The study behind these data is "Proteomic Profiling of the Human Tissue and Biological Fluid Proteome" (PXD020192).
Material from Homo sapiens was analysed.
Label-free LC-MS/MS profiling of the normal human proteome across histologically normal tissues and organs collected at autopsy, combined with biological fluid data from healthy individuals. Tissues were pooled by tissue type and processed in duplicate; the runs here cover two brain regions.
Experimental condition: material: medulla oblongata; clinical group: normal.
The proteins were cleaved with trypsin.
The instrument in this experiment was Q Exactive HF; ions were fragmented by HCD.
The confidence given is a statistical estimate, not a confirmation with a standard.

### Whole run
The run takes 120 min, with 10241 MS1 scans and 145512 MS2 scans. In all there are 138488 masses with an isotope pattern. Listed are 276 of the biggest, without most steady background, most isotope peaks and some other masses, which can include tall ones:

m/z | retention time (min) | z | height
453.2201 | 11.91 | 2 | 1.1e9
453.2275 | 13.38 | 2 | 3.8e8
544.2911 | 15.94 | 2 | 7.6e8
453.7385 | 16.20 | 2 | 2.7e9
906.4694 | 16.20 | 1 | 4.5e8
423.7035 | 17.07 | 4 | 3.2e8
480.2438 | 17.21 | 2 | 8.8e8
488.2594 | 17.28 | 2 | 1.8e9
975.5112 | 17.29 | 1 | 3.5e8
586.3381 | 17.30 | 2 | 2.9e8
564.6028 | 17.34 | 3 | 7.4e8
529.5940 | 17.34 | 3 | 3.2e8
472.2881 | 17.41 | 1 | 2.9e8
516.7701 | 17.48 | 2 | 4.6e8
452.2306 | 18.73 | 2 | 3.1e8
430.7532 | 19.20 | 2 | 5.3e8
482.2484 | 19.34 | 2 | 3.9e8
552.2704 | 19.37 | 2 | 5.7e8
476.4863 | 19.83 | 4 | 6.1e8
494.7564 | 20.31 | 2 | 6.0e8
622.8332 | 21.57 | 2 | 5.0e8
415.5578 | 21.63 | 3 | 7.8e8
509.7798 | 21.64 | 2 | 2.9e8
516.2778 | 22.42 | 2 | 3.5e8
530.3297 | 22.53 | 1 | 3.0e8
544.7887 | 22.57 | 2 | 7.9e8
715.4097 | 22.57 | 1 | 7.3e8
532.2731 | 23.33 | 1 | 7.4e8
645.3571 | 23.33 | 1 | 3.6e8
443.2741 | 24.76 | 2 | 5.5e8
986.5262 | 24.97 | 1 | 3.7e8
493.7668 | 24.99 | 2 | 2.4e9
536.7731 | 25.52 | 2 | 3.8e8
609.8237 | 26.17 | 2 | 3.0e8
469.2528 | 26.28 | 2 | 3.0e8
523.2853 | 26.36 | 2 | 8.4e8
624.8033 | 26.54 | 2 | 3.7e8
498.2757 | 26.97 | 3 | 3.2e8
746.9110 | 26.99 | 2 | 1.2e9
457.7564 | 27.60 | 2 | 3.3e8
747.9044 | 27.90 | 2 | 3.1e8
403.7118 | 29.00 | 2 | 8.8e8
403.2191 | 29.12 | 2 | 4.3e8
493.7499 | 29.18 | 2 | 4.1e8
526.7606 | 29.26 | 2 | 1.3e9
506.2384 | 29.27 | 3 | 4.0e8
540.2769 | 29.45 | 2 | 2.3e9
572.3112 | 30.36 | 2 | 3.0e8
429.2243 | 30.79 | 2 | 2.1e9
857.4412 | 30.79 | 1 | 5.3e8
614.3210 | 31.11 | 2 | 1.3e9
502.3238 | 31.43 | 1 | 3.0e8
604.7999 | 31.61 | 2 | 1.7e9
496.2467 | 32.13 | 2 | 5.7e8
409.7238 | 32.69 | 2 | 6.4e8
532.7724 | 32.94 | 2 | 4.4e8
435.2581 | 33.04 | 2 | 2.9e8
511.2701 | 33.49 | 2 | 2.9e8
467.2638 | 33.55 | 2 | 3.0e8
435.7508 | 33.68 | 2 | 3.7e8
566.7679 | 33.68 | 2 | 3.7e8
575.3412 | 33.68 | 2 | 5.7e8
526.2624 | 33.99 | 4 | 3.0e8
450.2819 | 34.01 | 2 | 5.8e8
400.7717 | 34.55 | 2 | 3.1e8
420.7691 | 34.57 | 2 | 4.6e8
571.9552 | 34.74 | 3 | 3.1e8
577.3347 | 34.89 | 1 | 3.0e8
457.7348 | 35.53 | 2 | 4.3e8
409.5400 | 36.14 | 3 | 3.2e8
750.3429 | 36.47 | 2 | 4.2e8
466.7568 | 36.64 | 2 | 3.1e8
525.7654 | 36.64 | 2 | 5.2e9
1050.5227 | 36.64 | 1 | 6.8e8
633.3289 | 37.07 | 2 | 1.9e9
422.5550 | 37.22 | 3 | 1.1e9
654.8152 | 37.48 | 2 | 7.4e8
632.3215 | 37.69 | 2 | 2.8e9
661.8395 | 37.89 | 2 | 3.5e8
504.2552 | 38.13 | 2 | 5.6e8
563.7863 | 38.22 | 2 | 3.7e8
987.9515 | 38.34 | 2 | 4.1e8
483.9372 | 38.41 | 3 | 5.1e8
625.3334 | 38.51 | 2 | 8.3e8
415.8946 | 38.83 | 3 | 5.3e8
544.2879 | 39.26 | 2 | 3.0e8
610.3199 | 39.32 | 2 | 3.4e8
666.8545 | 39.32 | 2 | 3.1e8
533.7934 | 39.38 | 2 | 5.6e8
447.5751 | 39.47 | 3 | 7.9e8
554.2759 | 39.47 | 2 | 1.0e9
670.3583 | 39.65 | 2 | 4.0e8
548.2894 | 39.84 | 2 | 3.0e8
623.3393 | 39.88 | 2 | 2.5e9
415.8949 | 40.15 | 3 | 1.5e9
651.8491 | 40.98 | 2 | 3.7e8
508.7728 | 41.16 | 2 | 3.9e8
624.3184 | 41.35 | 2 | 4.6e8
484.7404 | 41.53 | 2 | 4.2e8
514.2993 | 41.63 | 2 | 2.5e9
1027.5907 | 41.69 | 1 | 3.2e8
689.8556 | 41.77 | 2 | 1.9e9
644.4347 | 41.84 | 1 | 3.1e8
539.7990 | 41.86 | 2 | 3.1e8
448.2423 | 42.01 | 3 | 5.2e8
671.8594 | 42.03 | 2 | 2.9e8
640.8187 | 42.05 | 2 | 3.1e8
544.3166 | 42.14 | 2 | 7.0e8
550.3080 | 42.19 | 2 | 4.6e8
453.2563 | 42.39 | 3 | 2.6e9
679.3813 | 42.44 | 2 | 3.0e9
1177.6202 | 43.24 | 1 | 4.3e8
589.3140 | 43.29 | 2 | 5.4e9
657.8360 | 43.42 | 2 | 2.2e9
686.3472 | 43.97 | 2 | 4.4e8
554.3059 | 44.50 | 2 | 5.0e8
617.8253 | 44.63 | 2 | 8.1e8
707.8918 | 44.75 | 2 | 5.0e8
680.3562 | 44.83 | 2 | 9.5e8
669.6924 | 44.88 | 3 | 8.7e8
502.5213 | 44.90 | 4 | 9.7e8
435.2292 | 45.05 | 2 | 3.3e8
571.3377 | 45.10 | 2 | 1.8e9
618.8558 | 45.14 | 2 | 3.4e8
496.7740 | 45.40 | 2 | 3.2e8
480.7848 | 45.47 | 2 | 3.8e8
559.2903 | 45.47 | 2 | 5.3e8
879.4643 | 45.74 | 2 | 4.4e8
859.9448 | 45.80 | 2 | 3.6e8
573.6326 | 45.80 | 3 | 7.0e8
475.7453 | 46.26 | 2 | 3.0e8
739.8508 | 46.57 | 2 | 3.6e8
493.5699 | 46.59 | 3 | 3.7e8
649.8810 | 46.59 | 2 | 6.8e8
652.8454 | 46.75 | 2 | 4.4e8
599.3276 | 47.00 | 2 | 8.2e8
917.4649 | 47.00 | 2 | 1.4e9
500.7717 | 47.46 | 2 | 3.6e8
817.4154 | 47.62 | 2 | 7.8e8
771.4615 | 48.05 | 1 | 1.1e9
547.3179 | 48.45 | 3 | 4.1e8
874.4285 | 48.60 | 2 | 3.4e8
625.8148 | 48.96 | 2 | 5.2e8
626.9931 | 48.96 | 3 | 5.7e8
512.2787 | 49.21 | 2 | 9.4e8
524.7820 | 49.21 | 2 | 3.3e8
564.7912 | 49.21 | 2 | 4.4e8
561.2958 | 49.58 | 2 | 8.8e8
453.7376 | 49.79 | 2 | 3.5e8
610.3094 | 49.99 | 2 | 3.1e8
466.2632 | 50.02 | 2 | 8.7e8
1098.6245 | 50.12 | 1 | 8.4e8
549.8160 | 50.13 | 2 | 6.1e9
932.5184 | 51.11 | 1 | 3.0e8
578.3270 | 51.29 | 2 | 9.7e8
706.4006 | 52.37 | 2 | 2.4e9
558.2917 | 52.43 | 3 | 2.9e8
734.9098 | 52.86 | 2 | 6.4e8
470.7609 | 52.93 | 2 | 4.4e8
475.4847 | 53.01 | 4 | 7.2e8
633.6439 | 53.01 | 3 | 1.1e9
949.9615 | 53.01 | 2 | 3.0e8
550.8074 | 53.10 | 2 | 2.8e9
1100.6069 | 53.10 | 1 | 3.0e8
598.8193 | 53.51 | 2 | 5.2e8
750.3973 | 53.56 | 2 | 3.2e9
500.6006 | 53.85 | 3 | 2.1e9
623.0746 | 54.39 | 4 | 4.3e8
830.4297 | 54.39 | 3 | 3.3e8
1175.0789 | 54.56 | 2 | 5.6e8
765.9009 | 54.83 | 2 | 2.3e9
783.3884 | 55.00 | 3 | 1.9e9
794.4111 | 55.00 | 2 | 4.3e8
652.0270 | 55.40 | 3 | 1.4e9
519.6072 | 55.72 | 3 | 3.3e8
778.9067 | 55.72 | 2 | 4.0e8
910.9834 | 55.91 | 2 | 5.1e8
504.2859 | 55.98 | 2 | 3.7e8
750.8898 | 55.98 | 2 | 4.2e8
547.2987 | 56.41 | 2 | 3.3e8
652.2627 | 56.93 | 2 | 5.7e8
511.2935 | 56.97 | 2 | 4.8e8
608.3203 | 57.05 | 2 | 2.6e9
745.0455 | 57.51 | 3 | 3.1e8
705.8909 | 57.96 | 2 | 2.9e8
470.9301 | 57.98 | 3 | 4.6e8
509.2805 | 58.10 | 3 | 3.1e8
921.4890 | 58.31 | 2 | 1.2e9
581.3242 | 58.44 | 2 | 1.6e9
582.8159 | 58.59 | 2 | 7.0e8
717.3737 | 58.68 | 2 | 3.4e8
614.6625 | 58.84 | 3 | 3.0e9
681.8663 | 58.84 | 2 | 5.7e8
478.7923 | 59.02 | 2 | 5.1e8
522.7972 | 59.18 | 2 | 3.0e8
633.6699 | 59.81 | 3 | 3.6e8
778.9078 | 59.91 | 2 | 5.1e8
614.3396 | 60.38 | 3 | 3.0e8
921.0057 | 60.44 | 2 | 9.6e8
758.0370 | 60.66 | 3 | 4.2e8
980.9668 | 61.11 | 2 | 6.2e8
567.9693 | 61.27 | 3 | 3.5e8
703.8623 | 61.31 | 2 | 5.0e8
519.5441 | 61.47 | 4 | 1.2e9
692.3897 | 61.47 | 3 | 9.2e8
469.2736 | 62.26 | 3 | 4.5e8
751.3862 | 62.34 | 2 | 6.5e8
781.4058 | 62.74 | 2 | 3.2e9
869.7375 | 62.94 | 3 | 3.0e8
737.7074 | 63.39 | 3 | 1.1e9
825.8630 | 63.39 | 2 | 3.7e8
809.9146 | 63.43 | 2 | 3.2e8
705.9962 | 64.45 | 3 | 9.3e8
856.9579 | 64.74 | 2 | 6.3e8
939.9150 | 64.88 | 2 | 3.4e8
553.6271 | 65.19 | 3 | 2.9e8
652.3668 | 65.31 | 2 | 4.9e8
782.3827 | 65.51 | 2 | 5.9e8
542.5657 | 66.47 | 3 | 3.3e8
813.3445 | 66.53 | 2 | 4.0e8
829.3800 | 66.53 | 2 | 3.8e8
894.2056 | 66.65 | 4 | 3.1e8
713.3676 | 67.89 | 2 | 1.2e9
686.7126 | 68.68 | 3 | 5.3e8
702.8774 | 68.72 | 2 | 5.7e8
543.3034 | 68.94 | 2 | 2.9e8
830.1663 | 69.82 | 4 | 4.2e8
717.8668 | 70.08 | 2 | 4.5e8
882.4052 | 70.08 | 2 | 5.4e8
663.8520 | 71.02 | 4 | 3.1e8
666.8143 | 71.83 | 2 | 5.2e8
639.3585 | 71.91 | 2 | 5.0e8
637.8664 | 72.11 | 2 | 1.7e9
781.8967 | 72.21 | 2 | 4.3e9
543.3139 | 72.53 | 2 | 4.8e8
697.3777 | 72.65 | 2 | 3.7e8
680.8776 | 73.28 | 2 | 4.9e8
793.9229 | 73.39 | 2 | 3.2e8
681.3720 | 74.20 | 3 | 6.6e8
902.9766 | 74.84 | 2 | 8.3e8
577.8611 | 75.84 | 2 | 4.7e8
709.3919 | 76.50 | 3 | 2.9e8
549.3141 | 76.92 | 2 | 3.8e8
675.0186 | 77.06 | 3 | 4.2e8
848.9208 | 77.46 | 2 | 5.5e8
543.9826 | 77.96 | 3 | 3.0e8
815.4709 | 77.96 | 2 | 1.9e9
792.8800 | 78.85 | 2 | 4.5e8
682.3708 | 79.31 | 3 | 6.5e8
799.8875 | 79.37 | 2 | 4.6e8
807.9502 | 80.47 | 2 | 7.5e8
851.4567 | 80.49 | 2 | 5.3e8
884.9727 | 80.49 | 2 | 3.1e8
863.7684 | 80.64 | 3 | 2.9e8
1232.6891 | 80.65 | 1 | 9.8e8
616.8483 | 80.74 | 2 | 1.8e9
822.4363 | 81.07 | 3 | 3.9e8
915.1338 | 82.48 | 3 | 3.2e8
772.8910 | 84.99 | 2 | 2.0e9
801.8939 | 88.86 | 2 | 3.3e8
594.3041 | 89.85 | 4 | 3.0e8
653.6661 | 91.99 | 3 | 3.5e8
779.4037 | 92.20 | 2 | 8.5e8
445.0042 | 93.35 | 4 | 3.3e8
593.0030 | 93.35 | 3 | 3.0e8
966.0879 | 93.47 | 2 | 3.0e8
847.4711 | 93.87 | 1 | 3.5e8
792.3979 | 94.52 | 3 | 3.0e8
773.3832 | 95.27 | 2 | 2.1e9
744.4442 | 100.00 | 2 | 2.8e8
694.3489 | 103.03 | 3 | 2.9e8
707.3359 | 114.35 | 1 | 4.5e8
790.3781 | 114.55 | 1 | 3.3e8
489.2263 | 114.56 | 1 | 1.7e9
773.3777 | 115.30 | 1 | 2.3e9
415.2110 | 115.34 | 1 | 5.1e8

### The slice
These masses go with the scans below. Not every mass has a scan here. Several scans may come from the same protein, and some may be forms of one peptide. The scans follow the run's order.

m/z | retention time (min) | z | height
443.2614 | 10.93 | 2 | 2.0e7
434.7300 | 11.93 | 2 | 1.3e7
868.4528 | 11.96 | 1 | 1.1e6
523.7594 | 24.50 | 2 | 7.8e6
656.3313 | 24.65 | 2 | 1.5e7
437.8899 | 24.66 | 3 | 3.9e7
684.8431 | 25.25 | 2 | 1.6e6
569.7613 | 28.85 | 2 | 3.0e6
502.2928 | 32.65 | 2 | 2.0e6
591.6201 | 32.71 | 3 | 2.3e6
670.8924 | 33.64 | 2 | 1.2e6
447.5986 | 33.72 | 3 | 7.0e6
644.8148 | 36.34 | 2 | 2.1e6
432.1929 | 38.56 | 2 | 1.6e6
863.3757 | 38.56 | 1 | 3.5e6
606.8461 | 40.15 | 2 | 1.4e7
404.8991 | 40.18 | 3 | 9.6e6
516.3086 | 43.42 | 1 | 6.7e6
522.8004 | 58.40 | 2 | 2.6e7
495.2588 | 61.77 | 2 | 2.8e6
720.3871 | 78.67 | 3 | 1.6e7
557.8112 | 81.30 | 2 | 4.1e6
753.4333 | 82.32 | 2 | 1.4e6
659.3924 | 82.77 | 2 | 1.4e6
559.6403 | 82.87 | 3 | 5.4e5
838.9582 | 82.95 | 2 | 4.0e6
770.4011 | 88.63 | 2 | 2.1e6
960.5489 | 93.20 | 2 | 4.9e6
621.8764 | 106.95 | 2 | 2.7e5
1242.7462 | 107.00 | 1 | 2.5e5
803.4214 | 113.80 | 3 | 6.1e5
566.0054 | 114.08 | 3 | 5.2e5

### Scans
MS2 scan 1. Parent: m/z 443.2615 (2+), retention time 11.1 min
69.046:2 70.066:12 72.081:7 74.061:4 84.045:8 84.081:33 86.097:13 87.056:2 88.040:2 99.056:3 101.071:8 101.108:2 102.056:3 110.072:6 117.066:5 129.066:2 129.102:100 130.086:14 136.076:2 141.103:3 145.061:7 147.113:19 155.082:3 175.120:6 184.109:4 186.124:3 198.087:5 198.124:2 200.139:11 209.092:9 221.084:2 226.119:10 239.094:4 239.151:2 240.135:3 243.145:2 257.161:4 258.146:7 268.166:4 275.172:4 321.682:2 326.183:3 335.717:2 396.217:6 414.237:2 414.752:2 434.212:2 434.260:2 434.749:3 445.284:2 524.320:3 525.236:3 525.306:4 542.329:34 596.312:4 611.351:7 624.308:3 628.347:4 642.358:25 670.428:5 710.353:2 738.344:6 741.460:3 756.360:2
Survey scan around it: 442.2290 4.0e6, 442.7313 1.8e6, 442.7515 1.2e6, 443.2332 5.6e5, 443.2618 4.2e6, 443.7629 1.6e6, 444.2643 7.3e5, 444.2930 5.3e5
Labelled peaks: 147.11 -> y1; 275.17 -> y2; 445.28 -> y4; 542.33 -> y5; 670.43 -> y6; 335.72 -> y6++; 741.46 -> y7; 414.75 -> y8++; 145.06 -> b2; 611.35 -> b7; 129.10 -> y1-H2O; 130.09 -> y1-NH3; 257.16 -> y2-H2O; 258.15 -> y2-NH3; 525.31 -> y5-NH3; 198.09 -> b3-H2O; 326.18 -> b4-H2O; 117.07 -> a2; 434.26 -> p-H2O++; 434.75 -> p-NH3++; 268.17 -> internal PGL; 70.07 -> imm. P; 84.05 -> imm. Q-NH3; 84.08 -> imm. K-NH3; 86.10 -> imm. L/I; 101.07 -> imm. Q; 101.11 -> imm. K
Best candidate: GSAKPGLQK
How sure: almost certain, 99%
Source protein: Carbonic anhydrase 2 (CA2, P00918)

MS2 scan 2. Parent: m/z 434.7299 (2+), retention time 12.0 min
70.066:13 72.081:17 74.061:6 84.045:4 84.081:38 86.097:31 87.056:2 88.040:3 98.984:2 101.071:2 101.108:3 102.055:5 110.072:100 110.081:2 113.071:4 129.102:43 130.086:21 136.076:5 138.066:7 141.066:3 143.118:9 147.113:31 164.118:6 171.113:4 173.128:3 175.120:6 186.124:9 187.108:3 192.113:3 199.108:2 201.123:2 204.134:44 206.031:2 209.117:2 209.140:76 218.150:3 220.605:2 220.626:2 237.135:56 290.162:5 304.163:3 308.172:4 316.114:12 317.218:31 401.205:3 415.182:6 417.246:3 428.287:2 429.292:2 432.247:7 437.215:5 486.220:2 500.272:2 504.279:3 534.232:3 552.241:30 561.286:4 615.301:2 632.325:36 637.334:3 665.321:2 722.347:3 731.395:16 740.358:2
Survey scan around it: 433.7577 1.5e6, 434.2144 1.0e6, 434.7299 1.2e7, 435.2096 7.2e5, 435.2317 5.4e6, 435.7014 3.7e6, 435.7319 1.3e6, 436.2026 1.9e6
Labelled peaks: 147.11 -> y1; 204.13 -> y2; 317.22 -> y3; 432.25 -> y4; 561.29 -> y5; 632.33 -> y6; 731.40 -> y7; 237.14 -> b2; 308.17 -> b3; 437.22 -> b4; 552.24 -> b5; 665.32 -> b6; 722.35 -> b7; 129.10 -> y1-H2O; 130.09 -> y1-NH3; 186.12 -> y2-H2O; 187.11 -> y2-NH3; 615.30 -> y6-NH3; 290.16 -> b3-H2O; 534.23 -> b5-H2O; 209.14 -> a2; 637.33 -> a6; 143.12 -> internal VA-CO; 171.11 -> internal VA; 316.11 -> internal AED; 415.18 -> internal VAED; 72.08 -> imm. V; 84.05 -> imm. E-H2O; 84.08 -> imm. K-NH3; 86.10 -> imm. L/I; 88.04 -> imm. D; 101.11 -> imm. K; 102.06 -> imm. E; 110.07 -> imm. H
Best candidate: HVAEDLGK
How sure: almost certain, 99%
Source protein: Trifunctional enzyme subunit alpha, mitochondrial (HADHA, P40939)

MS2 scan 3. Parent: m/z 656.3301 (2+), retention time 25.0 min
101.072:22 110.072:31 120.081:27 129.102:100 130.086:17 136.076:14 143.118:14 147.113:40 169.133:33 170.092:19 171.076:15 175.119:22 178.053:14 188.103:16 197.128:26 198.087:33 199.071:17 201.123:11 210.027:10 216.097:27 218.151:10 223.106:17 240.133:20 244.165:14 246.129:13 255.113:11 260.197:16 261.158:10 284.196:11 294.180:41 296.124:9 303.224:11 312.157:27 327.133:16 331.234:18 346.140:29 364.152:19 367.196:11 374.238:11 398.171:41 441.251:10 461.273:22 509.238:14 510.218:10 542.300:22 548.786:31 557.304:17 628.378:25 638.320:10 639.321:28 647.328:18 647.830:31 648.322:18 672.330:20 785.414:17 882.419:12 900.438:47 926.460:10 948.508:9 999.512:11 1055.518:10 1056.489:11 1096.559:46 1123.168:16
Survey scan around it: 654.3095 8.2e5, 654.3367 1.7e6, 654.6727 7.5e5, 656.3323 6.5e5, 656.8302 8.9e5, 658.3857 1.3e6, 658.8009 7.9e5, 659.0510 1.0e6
Labelled peaks: 147.11 -> y1; 218.15 -> y2; 557.30 -> y5; 672.33 -> y6; 785.41 -> y7; 900.44 -> y8; 999.51 -> y9; 1096.56 -> y10; 548.79 -> y10++; 216.10 -> b2; 129.10 -> y1-H2O; 130.09 -> y1-NH3; 201.12 -> y2-NH3; 882.42 -> y8-H2O; 198.09 -> b2-H2O; 199.07 -> b2-NH3; 296.12 -> b3-NH3; 509.24 -> b5-H2O; 510.22 -> b5-NH3; 101.07 -> a1; 188.10 -> a2; 647.33 -> p-H2O++; 312.16 -> internal PVD; 110.07 -> imm. H
Best candidate: QSPVDIDTHTAK
How sure: almost certain, 99%
Source protein: Carbonic anhydrase 2 (CA2, P00918)

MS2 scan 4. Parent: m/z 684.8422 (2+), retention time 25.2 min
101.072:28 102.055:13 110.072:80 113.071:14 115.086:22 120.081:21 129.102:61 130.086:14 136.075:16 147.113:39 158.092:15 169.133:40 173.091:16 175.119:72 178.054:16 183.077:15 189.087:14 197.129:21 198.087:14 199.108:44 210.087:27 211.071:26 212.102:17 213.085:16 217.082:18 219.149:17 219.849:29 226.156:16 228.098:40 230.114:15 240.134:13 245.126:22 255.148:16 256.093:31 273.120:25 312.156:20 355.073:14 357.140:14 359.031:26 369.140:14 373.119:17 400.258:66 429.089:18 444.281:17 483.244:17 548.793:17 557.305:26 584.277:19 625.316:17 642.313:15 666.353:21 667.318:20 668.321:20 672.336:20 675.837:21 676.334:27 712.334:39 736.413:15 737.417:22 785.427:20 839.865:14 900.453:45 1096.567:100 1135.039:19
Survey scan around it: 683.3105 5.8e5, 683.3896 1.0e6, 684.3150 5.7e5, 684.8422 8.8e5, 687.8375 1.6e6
Against scan 3, this peptide measures about 57.02 Da heavier. Shared peaks include that scan's y1, y5, y6, y7, y8, y10 and y10++. Moved by the same mass: that scan's b2 to 273.12.
Labelled peaks: 147.11 -> y1; 557.31 -> y5; 672.34 -> y6; 785.43 -> y7; 900.45 -> y8; 1096.57 -> y10; 548.79 -> y10++; 273.12 -> b2; 584.28 -> b5; 129.10 -> y1-H2O; 130.09 -> y1-NH3; 256.09 -> b2-NH3; 158.09 -> a1; 245.13 -> a2; 675.84 -> p-H2O++; 676.33 -> p-NH3++; 312.16 -> internal PVD; 101.07 -> imm. Q; 110.07 -> imm. H
Best candidate: (+57.02)-QSPVDIDTHTAK
How sure: more likely than not, 70%
Source protein: Carbonic anhydrase 2 (CA2, P00918), if the peptide is right

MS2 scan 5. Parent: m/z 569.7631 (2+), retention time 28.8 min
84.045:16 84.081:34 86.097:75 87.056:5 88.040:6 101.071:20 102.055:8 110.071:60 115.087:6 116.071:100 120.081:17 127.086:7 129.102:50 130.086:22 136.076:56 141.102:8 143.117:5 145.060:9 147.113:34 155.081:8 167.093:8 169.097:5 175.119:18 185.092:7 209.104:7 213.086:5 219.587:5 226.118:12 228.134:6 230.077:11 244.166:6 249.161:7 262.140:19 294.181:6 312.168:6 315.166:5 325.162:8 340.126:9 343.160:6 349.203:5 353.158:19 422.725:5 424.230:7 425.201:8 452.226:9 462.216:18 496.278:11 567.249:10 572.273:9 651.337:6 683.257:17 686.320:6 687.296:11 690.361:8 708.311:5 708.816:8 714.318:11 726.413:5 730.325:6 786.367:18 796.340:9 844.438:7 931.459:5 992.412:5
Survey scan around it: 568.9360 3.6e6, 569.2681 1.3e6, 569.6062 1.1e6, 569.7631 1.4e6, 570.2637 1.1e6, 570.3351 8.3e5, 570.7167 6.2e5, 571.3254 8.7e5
Labelled peaks: 147.11 -> y1; 262.14 -> y2; 425.20 -> y3; 572.27 -> y4; 687.30 -> y5; 786.37 -> y6; 462.22 -> y7++; 145.06 -> b2; 353.16 -> b4; 452.23 -> b5; 567.25 -> b6; 714.32 -> b7; 992.41 -> b9; 129.10 -> y1-H2O; 130.09 -> y1-NH3; 325.16 -> a4; 424.23 -> a5; 686.32 -> a7; 84.08 -> imm. K-NH3; 88.04 -> imm. D; 110.07 -> imm. H; 120.08 -> imm. F; 136.08 -> imm. Y
Best candidate: SGAHVDFYDK
How sure: almost certain, 99%
Source protein: Sepiapterin reductase (SPR, P35270)
Likely also present: DGGLIC(+57.02)TSC(+57.02)R (2+, m/z 569.75): 175.12 -> y1; 230.08 -> b3; 343.16 -> b4; 683.26 -> y5; 796.34 -> y6

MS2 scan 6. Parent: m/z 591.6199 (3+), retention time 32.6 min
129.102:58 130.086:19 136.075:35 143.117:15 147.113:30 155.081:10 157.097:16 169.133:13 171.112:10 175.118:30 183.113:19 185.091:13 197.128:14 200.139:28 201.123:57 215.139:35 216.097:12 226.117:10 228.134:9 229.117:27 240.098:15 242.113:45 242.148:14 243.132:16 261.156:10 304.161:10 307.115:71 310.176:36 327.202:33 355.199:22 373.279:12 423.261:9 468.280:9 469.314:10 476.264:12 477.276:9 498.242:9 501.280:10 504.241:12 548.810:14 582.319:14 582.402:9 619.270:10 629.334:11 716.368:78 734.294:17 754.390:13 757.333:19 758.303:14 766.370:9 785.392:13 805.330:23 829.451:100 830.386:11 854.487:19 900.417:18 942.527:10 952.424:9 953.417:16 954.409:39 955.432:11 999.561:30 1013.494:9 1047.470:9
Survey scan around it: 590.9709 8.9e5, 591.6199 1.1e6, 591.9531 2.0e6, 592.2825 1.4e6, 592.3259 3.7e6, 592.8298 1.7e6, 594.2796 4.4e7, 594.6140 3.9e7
Labelled peaks: 147.11 -> y1; 310.18 -> y2; 423.26 -> y3; 1047.47 -> y8; 830.39 -> y13++; 243.13 -> b2; 129.10 -> y1-H2O; 130.09 -> y1-NH3; 215.14 -> a2; 136.08 -> imm. Y
Best candidate: IEQLQNHENEDIYK
How sure: highly likely, 90%
Source protein: Importin subunit alpha-3 (KPNA4, O00629)
Likely also present: SPGIISQASAPR (2+, m/z 592.33): 175.12 -> y1; 185.09 -> b2; 242.11 -> b3; 355.20 -> b4; 468.28 -> b5; 501.28 -> y5; 629.33 -> y6; 716.37 -> y7; 829.45 -> y8; 999.56 -> y10

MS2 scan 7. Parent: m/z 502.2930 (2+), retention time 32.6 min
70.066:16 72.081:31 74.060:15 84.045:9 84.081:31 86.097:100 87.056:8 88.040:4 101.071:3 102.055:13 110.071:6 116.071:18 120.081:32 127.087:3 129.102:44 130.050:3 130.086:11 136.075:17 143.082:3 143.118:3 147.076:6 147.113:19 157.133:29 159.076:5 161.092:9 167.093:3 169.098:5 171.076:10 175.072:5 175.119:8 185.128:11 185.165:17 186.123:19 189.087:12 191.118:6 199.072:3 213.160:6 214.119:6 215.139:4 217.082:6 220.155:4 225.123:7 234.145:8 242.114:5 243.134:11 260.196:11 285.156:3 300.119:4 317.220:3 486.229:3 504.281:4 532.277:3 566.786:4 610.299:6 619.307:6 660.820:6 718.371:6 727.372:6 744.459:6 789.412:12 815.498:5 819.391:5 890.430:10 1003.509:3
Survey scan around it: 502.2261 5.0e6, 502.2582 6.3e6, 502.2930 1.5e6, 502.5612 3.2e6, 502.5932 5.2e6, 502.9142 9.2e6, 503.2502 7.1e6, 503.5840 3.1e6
Labelled peaks: 147.11 -> y1; 260.20 -> y2; 317.22 -> y3; 744.46 -> y8; 815.50 -> y9; 189.09 -> b2; 129.10 -> y1-H2O; 130.09 -> y1-NH3; 171.08 -> b2-H2O; 242.11 -> b3-H2O; 74.06 -> a1; 161.09 -> a2; 72.08 -> imm. V; 84.08 -> imm. K-NH3; 86.10 -> imm. L/I
Best candidate: TSASAVAVGLK
How sure: more likely than not, 80%
Source protein: Trifunctional enzyme subunit alpha, mitochondrial (HADHA, P40939), if the peptide is right

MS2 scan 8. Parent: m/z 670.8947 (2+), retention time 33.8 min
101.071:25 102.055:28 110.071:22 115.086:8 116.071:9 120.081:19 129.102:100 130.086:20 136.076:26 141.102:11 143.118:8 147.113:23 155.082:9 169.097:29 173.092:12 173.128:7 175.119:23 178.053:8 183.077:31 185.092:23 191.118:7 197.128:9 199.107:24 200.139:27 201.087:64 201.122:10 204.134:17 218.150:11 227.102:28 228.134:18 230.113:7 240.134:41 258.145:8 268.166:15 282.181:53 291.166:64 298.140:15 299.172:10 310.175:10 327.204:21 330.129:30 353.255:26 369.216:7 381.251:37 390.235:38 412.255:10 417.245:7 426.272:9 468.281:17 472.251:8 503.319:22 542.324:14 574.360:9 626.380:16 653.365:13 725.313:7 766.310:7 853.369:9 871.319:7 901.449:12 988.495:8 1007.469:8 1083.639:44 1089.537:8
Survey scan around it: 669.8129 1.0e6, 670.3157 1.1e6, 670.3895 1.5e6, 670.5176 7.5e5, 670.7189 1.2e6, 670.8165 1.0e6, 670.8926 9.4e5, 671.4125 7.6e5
Labelled peaks: 147.11 -> y1; 574.36 -> y5; 1083.64 -> y10; 542.32 -> y10++; 258.15 -> b2; 129.10 -> y1-H2O; 130.09 -> y1-NH3; 240.13 -> b2-H2O; 327.20 -> a3; 102.06 -> imm. E
Best candidate: KEPAVLELEGKK
How sure: highly likely, 90%
Source protein: Adenylyl cyclase-associated protein 1 (CAP1, Q01518)

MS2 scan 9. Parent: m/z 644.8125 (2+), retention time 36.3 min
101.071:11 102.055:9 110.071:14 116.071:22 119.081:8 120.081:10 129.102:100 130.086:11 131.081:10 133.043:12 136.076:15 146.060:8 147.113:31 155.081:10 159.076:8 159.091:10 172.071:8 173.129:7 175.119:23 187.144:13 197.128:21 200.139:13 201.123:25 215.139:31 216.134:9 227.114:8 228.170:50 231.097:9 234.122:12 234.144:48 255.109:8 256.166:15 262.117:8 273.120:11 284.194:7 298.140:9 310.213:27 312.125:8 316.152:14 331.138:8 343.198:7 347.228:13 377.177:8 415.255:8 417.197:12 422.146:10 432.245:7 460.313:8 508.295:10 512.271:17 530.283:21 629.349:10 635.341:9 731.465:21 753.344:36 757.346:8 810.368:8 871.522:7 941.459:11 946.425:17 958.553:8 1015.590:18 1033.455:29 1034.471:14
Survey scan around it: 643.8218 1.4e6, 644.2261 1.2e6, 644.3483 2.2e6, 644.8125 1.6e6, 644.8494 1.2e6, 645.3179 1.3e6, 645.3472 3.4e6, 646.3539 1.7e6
Labelled peaks: 147.11 -> y1; 946.43 -> y8; 1033.46 -> y9; 256.17 -> b2; 343.20 -> b3; 130.09 -> y1-NH3; 200.14 -> y2-H2O; 201.12 -> y2-NH3; 316.15 -> y3-NH3; 810.37 -> b7-NH3; 129.10 -> a1; 228.17 -> a2; 102.06 -> imm. E; 159.09 -> imm. W
Best candidate: (+57.02)-VVSPWNSEDAK
How sure: less likely, 35%
Source protein: Pyruvate dehydrogenase E1 component subunit beta, mitochondrial (PDHB, P11177), if the peptide is right

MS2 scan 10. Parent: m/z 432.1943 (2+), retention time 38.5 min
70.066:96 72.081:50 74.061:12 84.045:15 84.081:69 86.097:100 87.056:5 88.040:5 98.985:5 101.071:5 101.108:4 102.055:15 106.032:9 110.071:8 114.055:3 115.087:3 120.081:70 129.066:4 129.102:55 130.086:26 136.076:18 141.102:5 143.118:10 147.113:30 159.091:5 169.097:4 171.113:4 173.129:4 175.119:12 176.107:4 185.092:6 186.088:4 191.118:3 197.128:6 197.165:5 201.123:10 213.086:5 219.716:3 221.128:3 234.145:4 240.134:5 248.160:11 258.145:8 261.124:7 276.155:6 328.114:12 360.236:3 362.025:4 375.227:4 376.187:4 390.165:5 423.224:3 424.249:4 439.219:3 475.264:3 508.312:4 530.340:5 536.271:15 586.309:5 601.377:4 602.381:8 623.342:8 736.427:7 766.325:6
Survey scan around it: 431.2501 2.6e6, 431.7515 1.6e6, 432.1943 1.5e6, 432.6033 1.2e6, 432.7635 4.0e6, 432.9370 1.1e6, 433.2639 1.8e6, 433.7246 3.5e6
Labelled peaks: 147.11 -> y1; 276.16 -> y2; 439.22 -> y3; 536.27 -> y4; 766.33 -> y6; 213.09 -> b2; 328.11 -> b3; 129.10 -> y1-H2O; 130.09 -> y1-NH3; 258.15 -> y2-H2O; 185.09 -> a2; 390.17 -> internal PYE; 70.07 -> imm. P; 84.05 -> imm. E-H2O; 84.08 -> imm. K-NH3; 88.04 -> imm. D; 101.11 -> imm. K; 102.06 -> imm. E; 136.08 -> imm. Y
Best candidate: PDDPYEK
How sure: almost certain, 99%
Source protein: Glutathione S-transferase omega-1 (GSTO1, P78417)

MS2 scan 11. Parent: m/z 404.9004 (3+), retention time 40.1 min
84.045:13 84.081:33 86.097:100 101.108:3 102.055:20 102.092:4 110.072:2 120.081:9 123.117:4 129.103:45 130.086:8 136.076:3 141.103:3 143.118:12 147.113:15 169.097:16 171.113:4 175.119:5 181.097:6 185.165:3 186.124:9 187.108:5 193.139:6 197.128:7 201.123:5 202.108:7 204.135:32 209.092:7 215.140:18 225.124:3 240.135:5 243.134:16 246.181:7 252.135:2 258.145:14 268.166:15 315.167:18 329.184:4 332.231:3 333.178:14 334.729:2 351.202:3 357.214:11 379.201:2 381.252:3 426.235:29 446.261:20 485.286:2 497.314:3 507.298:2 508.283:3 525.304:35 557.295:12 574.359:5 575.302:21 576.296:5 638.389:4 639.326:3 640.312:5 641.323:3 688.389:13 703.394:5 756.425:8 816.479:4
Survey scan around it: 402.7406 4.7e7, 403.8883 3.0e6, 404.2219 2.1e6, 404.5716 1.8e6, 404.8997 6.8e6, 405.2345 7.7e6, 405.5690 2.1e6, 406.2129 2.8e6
Relative to scan 8, the neutral mass is about 128.10 Da lighter. Recurring here: that scan's b2 and y1. Moved by the same mass: that scan's y5 to 446.26 (y4 here).
Labelled peaks: 147.11 -> y1; 204.14 -> y2; 333.18 -> y3; 446.26 -> y4; 575.30 -> y5; 688.39 -> y6; 258.15 -> b2; 426.24 -> b4; 525.30 -> b5; 638.39 -> b6; 129.10 -> y1-H2O; 130.09 -> y1-NH3; 186.12 -> y2-H2O; 187.11 -> y2-NH3; 315.17 -> y3-H2O; 557.30 -> y5-H2O; 240.14 -> b2-H2O; 169.10 -> b3-H2O++; 507.30 -> b5-H2O; 508.28 -> b5-NH3; 101.11 -> a1; 143.12 -> internal AV-CO; 171.11 -> internal AV; 215.14 -> internal LE-CO; 225.12 -> internal LE-H2O; 243.13 -> internal LE; 268.17 -> internal PAV; 381.25 -> internal PAVL; 84.05 -> imm. E-H2O; 84.08 -> imm. K-NH3; 86.10 -> imm. L/I; 102.06 -> imm. E
Best candidate: KEPAVLELEGK
How sure: almost certain, 99%
Source protein: Adenylyl cyclase-associated protein 1 (CAP1, Q01518)

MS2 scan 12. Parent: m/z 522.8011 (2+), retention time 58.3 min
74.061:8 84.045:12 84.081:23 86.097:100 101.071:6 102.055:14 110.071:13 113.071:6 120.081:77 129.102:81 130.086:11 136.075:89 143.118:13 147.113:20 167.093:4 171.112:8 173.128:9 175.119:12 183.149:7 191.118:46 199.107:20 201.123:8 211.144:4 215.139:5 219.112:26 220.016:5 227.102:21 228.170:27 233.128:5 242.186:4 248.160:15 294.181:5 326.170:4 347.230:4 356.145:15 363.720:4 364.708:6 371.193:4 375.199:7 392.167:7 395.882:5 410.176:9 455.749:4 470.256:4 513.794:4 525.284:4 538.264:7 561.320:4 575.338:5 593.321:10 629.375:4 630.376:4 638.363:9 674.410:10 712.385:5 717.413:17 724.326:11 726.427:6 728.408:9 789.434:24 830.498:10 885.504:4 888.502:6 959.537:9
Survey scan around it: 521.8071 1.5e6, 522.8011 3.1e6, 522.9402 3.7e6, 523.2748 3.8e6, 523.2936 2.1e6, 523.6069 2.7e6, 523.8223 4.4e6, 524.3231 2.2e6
Labelled peaks: 147.11 -> y1; 347.23 -> y3; 575.34 -> y5; 674.41 -> y6; 789.43 -> y7; 888.50 -> y8; 371.19 -> b3; 470.26 -> b4; 130.09 -> y1-NH3; 242.19 -> y2-H2O; 129.10 -> a1; 228.17 -> a2; 513.79 -> p-H2O++; 84.08 -> imm. K-NH3; 86.10 -> imm. L/I
Best candidate: (+57.02)-VVDVLDSIK
How sure: more likely than not, 75%
Source protein: Carbonic anhydrase 2 (CA2, P00918), if the peptide is right

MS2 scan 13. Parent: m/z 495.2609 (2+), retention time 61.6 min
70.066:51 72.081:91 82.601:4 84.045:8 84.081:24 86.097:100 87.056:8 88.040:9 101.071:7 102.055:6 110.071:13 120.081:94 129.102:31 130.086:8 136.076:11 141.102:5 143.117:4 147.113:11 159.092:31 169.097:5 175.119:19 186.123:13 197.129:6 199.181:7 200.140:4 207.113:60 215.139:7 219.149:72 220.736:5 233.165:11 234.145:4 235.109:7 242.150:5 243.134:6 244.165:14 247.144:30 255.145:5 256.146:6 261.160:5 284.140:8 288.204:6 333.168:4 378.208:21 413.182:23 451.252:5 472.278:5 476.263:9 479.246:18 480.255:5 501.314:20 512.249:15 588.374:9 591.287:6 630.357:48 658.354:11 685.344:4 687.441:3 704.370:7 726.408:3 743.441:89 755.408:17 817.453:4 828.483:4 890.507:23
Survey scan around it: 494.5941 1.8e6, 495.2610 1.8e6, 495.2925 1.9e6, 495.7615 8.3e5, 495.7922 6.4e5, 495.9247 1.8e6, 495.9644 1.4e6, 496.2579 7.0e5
Labelled peaks: 147.11 -> y1; 244.17 -> y2; 472.28 -> y4; 658.35 -> y5; 755.41 -> y6; 378.21 -> y6++; 235.11 -> b2; 129.10 -> y1-H2O; 130.09 -> y1-NH3; 207.11 -> a2; 413.18 -> internal PWE; 512.25 -> internal PWEV; 70.07 -> imm. P; 72.08 -> imm. V; 84.05 -> imm. E-H2O; 84.08 -> imm. K-NH3; 102.06 -> imm. E; 120.08 -> imm. F; 159.09 -> imm. W
Best candidate: SFPWEVPK
How sure: more likely than not, 75%
Source protein: S-adenosylmethionine synthase isoform type-2 (MAT2A, P31153), if the peptide is right

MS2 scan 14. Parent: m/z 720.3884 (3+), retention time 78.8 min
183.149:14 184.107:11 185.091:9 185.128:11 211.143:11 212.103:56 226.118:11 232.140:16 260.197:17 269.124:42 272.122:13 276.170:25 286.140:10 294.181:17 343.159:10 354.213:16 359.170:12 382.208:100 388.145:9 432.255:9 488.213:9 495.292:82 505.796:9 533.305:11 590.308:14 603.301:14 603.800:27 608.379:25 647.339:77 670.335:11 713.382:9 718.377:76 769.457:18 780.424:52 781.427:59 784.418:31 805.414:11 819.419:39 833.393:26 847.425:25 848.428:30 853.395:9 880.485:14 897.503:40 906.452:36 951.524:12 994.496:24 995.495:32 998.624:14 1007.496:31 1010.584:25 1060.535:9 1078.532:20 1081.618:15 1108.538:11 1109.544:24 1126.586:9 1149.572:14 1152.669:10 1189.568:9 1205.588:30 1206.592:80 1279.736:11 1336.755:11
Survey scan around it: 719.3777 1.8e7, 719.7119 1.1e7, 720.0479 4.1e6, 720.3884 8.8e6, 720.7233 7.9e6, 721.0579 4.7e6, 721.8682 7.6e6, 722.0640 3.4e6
Labelled peaks: 260.20 -> y2; 590.31 -> y5; 647.34 -> y6; 718.38 -> y7; 819.42 -> y8; 906.45 -> y9; 1007.50 -> y10; 1078.53 -> y11; 1149.57 -> y12; 713.38 -> b6; 784.42 -> b7; 897.50 -> b8; 1010.58 -> b9; 505.80 -> b9++; 1081.62 -> b10; 1152.67 -> b11; 1060.54 -> y11-H2O; 211.14 -> b2-NH3; 880.49 -> b8-NH3; 388.15 -> internal GSQD
Best candidate: VKDELQALLAATSTAGSQDIK
How sure: almost certain, 99%
Source protein: Alpha-1-syntrophin (SNTA1, Q13424)

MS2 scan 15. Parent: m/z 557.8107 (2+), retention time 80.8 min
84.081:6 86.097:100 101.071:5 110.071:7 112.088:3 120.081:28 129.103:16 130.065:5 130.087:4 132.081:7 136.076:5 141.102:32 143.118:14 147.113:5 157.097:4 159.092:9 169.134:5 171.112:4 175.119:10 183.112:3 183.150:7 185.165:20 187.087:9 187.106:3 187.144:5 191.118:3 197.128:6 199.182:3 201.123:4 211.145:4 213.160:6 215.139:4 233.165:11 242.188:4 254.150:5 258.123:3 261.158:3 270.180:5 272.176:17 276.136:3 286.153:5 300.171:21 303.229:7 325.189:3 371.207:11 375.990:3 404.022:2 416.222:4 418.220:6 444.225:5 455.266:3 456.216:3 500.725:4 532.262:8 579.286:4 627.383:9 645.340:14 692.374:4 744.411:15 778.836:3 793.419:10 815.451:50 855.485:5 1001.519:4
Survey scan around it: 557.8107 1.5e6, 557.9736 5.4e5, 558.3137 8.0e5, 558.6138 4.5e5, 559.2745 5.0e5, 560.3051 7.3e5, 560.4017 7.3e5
Labelled peaks: 175.12 -> y1; 418.22 -> y3; 532.26 -> y4; 645.34 -> y5; 744.41 -> y6; 815.45 -> y7; 1001.52 -> y8; 300.17 -> b2; 371.21 -> b3; 258.12 -> y4-NH3++; 272.18 -> a2; 143.12 -> internal AV-CO; 171.11 -> internal AV; 185.17 -> internal VL-CO; 213.16 -> internal VL; 86.10 -> imm. L/I; 112.09 -> imm. R-NH3; 159.09 -> imm. W
Best candidate: LWAVLNGWR
How sure: almost certain, 99%
Source protein: Sorcin (SRI, P30626)

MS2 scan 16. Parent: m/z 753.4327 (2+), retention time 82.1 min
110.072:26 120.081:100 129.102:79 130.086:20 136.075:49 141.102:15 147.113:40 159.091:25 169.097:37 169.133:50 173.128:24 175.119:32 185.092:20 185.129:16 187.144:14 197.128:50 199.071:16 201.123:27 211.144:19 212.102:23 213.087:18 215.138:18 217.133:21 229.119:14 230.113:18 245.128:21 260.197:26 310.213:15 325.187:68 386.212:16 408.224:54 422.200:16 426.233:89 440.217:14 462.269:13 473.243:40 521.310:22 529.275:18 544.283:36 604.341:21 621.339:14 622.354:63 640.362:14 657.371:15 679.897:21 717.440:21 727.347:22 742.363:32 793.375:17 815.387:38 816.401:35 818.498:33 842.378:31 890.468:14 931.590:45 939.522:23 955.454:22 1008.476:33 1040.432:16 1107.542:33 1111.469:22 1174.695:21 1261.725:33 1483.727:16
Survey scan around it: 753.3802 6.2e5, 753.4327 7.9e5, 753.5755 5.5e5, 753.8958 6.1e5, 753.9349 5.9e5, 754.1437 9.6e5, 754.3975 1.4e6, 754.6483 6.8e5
Labelled peaks: 147.11 -> y1; 260.20 -> y2; 818.50 -> y8; 931.59 -> y9; 1174.70 -> y12; 1261.73 -> y13; 679.90 -> y14++; 245.13 -> b2; 129.10 -> y1-H2O; 130.09 -> y1-NH3; 217.13 -> a2; 120.08 -> imm. F
Best candidate: FPSGSVLTGTLSVLK
How sure: almost certain, 99%
Source protein: Tubulin-specific chaperone E (TBCE, Q15813)

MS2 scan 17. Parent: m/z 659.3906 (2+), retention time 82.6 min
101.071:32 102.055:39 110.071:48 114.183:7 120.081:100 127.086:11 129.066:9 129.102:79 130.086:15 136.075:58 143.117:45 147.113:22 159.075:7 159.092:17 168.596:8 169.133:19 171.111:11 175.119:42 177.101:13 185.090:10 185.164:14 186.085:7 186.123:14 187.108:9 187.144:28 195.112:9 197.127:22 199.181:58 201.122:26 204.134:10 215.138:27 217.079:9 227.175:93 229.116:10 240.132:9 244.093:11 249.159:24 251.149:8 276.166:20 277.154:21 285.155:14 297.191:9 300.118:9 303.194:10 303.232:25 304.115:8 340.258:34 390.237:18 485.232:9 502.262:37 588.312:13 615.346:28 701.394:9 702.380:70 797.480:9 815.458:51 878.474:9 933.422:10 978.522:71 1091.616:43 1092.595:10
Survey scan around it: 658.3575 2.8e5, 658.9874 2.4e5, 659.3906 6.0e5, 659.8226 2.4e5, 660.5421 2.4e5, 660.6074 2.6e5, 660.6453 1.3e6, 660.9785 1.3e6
Labelled peaks: 175.12 -> y1; 276.17 -> y2; 502.26 -> y4; 615.35 -> y5; 702.38 -> y6; 815.46 -> y7; 978.52 -> y8; 1091.62 -> y9; 227.18 -> b2; 340.26 -> b3; 485.23 -> y4-NH3; 199.18 -> a2; 201.12 -> internal LS; 249.16 -> internal LY-CO; 277.15 -> internal LY; 390.24 -> internal LLY; 102.06 -> imm. E; 136.08 -> imm. Y
Best candidate: LLLYLSLPETR
How sure: almost certain, 99%
Source protein: Alpha-1-syntrophin (SNTA1, Q13424)

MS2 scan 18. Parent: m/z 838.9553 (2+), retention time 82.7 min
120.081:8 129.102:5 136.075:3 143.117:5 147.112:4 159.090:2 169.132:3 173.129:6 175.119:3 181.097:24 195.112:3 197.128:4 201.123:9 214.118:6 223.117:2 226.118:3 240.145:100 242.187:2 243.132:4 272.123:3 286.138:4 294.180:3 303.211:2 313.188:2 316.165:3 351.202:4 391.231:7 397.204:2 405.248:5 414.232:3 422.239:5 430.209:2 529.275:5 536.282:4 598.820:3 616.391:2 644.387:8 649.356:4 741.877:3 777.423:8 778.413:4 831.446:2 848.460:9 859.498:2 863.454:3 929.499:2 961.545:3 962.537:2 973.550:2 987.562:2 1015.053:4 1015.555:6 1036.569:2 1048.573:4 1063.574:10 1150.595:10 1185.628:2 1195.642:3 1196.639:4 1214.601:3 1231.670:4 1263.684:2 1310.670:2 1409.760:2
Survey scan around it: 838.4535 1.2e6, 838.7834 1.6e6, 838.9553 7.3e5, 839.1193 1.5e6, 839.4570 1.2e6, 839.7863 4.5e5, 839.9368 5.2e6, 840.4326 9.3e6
Labelled peaks: 147.11 -> y1; 294.18 -> y2; 391.23 -> y3; 863.45 -> y7; 1063.57 -> y9; 1150.60 -> y10; 1263.68 -> y11; 201.12 -> b2; 414.23 -> b4; 129.10 -> y1-H2O; 397.20 -> b4-NH3; 173.13 -> a2; 120.08 -> imm. F
Best candidate: TVVNISSLC(+57.02)ALQPFK
How sure: almost certain, 99%
Source protein: Sepiapterin reductase (SPR, P35270)

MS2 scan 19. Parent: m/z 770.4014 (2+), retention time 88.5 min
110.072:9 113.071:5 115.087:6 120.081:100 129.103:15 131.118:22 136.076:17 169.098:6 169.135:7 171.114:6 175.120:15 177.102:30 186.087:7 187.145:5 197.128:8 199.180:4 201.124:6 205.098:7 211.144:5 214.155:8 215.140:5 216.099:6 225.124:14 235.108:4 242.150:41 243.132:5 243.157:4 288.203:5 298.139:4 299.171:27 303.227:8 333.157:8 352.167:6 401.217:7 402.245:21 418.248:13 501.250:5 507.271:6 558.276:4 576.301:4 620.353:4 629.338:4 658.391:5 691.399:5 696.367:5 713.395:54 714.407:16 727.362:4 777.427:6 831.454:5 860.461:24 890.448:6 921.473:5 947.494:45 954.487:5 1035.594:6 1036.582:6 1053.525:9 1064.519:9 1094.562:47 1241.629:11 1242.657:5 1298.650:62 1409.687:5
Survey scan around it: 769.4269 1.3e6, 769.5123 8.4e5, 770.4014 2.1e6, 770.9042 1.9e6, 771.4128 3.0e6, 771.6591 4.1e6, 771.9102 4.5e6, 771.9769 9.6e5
Labelled peaks: 175.12 -> y1; 288.20 -> y2; 402.25 -> y3; 713.40 -> y6; 860.46 -> y7; 947.49 -> y8; 1094.56 -> y9; 1241.63 -> y10; 1298.65 -> y11; 242.15 -> b2; 299.17 -> b3; 696.37 -> y6-NH3; 1409.69 -> y12-NH3; 225.12 -> b2-NH3; 214.16 -> a2; 169.14 -> internal PV-CO; 177.10 -> internal GF-CO; 186.09 -> internal QG; 197.13 -> internal PV; 205.10 -> internal GF; 235.11 -> internal FS; 333.16 -> internal QGF; 352.17 -> internal GFF; 120.08 -> imm. F
Best candidate: IQGFFSFPVDNLR
How sure: almost certain, 99%
Source protein: Phosphoribosyl pyrophosphate synthase-associated protein 1 (PRPSAP1, Q14558)

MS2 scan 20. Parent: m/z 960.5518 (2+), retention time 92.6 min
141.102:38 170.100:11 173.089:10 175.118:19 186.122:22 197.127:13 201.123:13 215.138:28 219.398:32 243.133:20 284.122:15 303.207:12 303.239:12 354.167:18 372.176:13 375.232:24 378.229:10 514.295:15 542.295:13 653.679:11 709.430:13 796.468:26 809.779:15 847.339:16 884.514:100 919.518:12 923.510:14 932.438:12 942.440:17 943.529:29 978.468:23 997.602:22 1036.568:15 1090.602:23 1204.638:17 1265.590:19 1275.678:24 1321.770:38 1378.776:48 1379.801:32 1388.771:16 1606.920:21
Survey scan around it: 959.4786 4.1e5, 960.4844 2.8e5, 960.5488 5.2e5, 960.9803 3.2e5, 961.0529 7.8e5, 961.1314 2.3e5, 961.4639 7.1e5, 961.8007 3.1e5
Labelled peaks: 175.12 -> y1; 375.23 -> y3; 884.51 -> y8; 997.60 -> y9; 1321.77 -> y12; 1378.78 -> y13; 186.12 -> b1; 542.30 -> b5; 1036.57 -> b10; 514.30 -> a5
Best candidate: (+57.02)-KEGGLGPLNIPLLADVTR
How sure: less likely, 20%
Next best: K(+57.02)EGGLGPLNIPLLADVTR - less likely, 20%
The peaks do not settle the modification site.
Source protein: Peroxiredoxin-2 (PRDX2, P32119), if the peptide is right

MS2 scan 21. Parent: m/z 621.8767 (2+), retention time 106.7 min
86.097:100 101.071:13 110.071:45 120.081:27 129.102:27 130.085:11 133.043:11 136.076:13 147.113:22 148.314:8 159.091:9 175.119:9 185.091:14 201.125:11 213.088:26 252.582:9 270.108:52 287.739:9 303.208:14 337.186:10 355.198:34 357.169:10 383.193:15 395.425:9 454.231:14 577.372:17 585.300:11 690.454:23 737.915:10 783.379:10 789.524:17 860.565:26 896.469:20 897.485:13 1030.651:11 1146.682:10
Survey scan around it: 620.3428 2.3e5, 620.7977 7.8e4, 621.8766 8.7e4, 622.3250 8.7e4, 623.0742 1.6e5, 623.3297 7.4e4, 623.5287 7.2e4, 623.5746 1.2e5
Labelled peaks: 147.11 -> y1; 577.37 -> y5; 690.45 -> y6; 789.52 -> y7; 860.57 -> y8; 213.09 -> b2; 270.11 -> b3; 383.19 -> b4; 454.23 -> b5; 129.10 -> y1-H2O; 130.09 -> y1-NH3; 185.09 -> a2; 355.20 -> a4; 86.10 -> imm. L/I; 120.08 -> imm. F
Best candidate: PDGLAVLGIFLK
How sure: almost certain, 99%
Source protein: Carbonic anhydrase 2 (CA2, P00918)

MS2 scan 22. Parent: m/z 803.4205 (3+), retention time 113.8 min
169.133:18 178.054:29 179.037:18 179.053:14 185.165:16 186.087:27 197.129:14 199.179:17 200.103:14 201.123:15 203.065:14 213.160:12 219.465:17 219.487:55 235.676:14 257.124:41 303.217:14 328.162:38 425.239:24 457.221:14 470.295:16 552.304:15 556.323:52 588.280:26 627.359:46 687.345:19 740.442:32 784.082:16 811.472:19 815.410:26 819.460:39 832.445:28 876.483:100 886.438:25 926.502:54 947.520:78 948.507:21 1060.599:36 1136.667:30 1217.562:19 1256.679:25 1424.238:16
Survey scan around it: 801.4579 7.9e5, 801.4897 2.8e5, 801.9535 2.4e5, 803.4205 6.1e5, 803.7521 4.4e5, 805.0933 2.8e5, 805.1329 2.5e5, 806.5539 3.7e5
Labelled peaks: 552.30 -> y4; 819.46 -> y7; 876.48 -> y8; 947.52 -> y9; 1060.60 -> y10; 186.09 -> b2; 257.12 -> b3; 328.16 -> b4; 588.28 -> b6; 687.35 -> b7; 815.41 -> b8; 886.44 -> b9; 1217.56 -> b12-H2O; 169.13 -> internal PV-CO; 197.13 -> internal PV; 200.10 -> internal QA; 201.12 -> internal SL; 203.07 -> internal DS
Best candidate: (+57.02)-AGAAPYVQAFDSLLAGPVAEYLK
How sure: more likely than not, 75%
Source protein: Adenylyl cyclase-associated protein 1 (CAP1, Q01518), if the peptide is right

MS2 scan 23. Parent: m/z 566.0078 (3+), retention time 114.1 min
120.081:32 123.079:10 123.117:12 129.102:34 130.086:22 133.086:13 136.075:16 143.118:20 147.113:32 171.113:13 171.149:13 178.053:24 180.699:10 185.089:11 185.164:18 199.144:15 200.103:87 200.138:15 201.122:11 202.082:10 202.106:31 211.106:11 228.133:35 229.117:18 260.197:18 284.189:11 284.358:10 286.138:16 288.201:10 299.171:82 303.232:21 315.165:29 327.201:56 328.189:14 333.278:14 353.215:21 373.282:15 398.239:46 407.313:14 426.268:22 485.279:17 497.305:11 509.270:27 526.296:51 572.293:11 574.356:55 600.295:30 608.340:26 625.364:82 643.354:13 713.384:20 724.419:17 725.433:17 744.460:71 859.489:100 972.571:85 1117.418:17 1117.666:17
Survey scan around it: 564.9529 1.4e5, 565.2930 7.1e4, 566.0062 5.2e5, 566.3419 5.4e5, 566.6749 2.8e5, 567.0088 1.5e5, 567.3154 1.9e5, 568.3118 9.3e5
Labelled peaks: 147.11 -> y1; 260.20 -> y2; 373.28 -> y3; 574.36 -> y5; 744.46 -> y7; 859.49 -> y8; 972.57 -> y9; 200.10 -> b2; 299.17 -> b3; 398.24 -> b4; 526.30 -> b5; 625.36 -> b6; 129.10 -> y1-H2O; 130.09 -> y1-NH3; 509.27 -> b5-NH3; 608.34 -> b6-NH3; 143.12 -> internal GL-CO; 171.11 -> internal GL; 171.15 -> internal VV-CO; 199.14 -> internal VV; 200.14 -> internal QV-CO; 201.12 -> internal LS; 202.08 -> internal SN; 228.13 -> internal QV; 229.12 -> internal LD; 286.14 -> internal LDG; 315.17 -> internal LSN; 327.20 -> internal QVV; 426.27 -> internal VVQV
Best candidate: AQVVQVVLDGLSNILK
How sure: almost certain, 99%
Source protein: Importin subunit alpha-3 (KPNA4, O00629)

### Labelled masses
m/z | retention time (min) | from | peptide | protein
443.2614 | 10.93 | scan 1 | GSAKPGLQK | CA2
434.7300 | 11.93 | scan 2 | HVAEDLGK | HADHA
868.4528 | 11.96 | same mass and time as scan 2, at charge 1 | HVAEDLGK | HADHA
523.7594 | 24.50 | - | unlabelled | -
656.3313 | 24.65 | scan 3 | QSPVDIDTHTAK | CA2
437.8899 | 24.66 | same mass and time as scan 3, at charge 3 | QSPVDIDTHTAK | CA2
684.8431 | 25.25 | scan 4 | (+57.02)-QSPVDIDTHTAK (uncertain) | CA2, if the peptide is right
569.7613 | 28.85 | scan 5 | SGAHVDFYDK | SPR
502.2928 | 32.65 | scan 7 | TSASAVAVGLK (uncertain) | HADHA, if the peptide is right
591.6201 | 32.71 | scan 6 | IEQLQNHENEDIYK | KPNA4
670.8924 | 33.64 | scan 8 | KEPAVLELEGKK | CAP1
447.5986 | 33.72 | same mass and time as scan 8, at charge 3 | KEPAVLELEGKK | CAP1
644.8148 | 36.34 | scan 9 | (+57.02)-VVSPWNSEDAK (only a guess) | PDHB, if the peptide is right
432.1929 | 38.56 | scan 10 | PDDPYEK | GSTO1
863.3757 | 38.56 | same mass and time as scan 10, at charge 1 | PDDPYEK | GSTO1
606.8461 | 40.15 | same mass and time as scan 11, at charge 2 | KEPAVLELEGK | CAP1
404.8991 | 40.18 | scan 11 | KEPAVLELEGK | CAP1
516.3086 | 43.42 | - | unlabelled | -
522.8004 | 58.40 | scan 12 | (+57.02)-VVDVLDSIK (uncertain) | CA2, if the peptide is right
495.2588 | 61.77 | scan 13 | SFPWEVPK (uncertain) | MAT2A, if the peptide is right
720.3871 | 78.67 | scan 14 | VKDELQALLAATSTAGSQDIK | SNTA1
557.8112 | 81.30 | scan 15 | LWAVLNGWR | SRI
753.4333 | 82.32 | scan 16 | FPSGSVLTGTLSVLK | TBCE
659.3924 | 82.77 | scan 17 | LLLYLSLPETR | SNTA1
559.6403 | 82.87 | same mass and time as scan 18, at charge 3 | TVVNISSLC(+57.02)ALQPFK | SPR
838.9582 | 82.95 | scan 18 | TVVNISSLC(+57.02)ALQPFK | SPR
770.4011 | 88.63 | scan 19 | IQGFFSFPVDNLR | PRPSAP1
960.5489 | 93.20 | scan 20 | (+57.02)-KEGGLGPLNIPLLADVTR (only a guess) | PRDX2, if the peptide is right
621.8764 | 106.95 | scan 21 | PDGLAVLGIFLK | CA2
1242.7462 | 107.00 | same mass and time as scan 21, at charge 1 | PDGLAVLGIFLK | CA2
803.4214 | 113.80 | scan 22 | (+57.02)-AGAAPYVQAFDSLLAGPVAEYLK (uncertain) | CAP1, if the peptide is right
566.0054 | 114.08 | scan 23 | AQVVQVVLDGLSNILK | KPNA4

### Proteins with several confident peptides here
- Scans 1, 3 and 21: 3 peptides of Carbonic anhydrase 2 (CA2, P00918). These scans cover residues 28-39, 137-148 and 150-158 of its 260 residues. Scans 4 and 12 may belong here too.
- Scans 5 and 18: 2 peptides of Sepiapterin reductase (SPR, P35270). These scans cover residues 151-165 and 252-261 of its 261 residues.
- Scans 6 and 23: 2 peptides of Importin subunit alpha-3 (KPNA4, O00629). These scans cover residues 425-440 and 462-475 of its 521 residues.
- Scans 8 and 11: 2 peptides of Adenylyl cyclase-associated protein 1 (CAP1, Q01518). These scans cover residues 317-328 of its 475 residues. Scan 22 may belong here too.
- Scans 14 and 17: 2 peptides of Alpha-1-syntrophin (SNTA1, Q13424). These scans cover residues 275-295 and 321-331 of its 505 residues.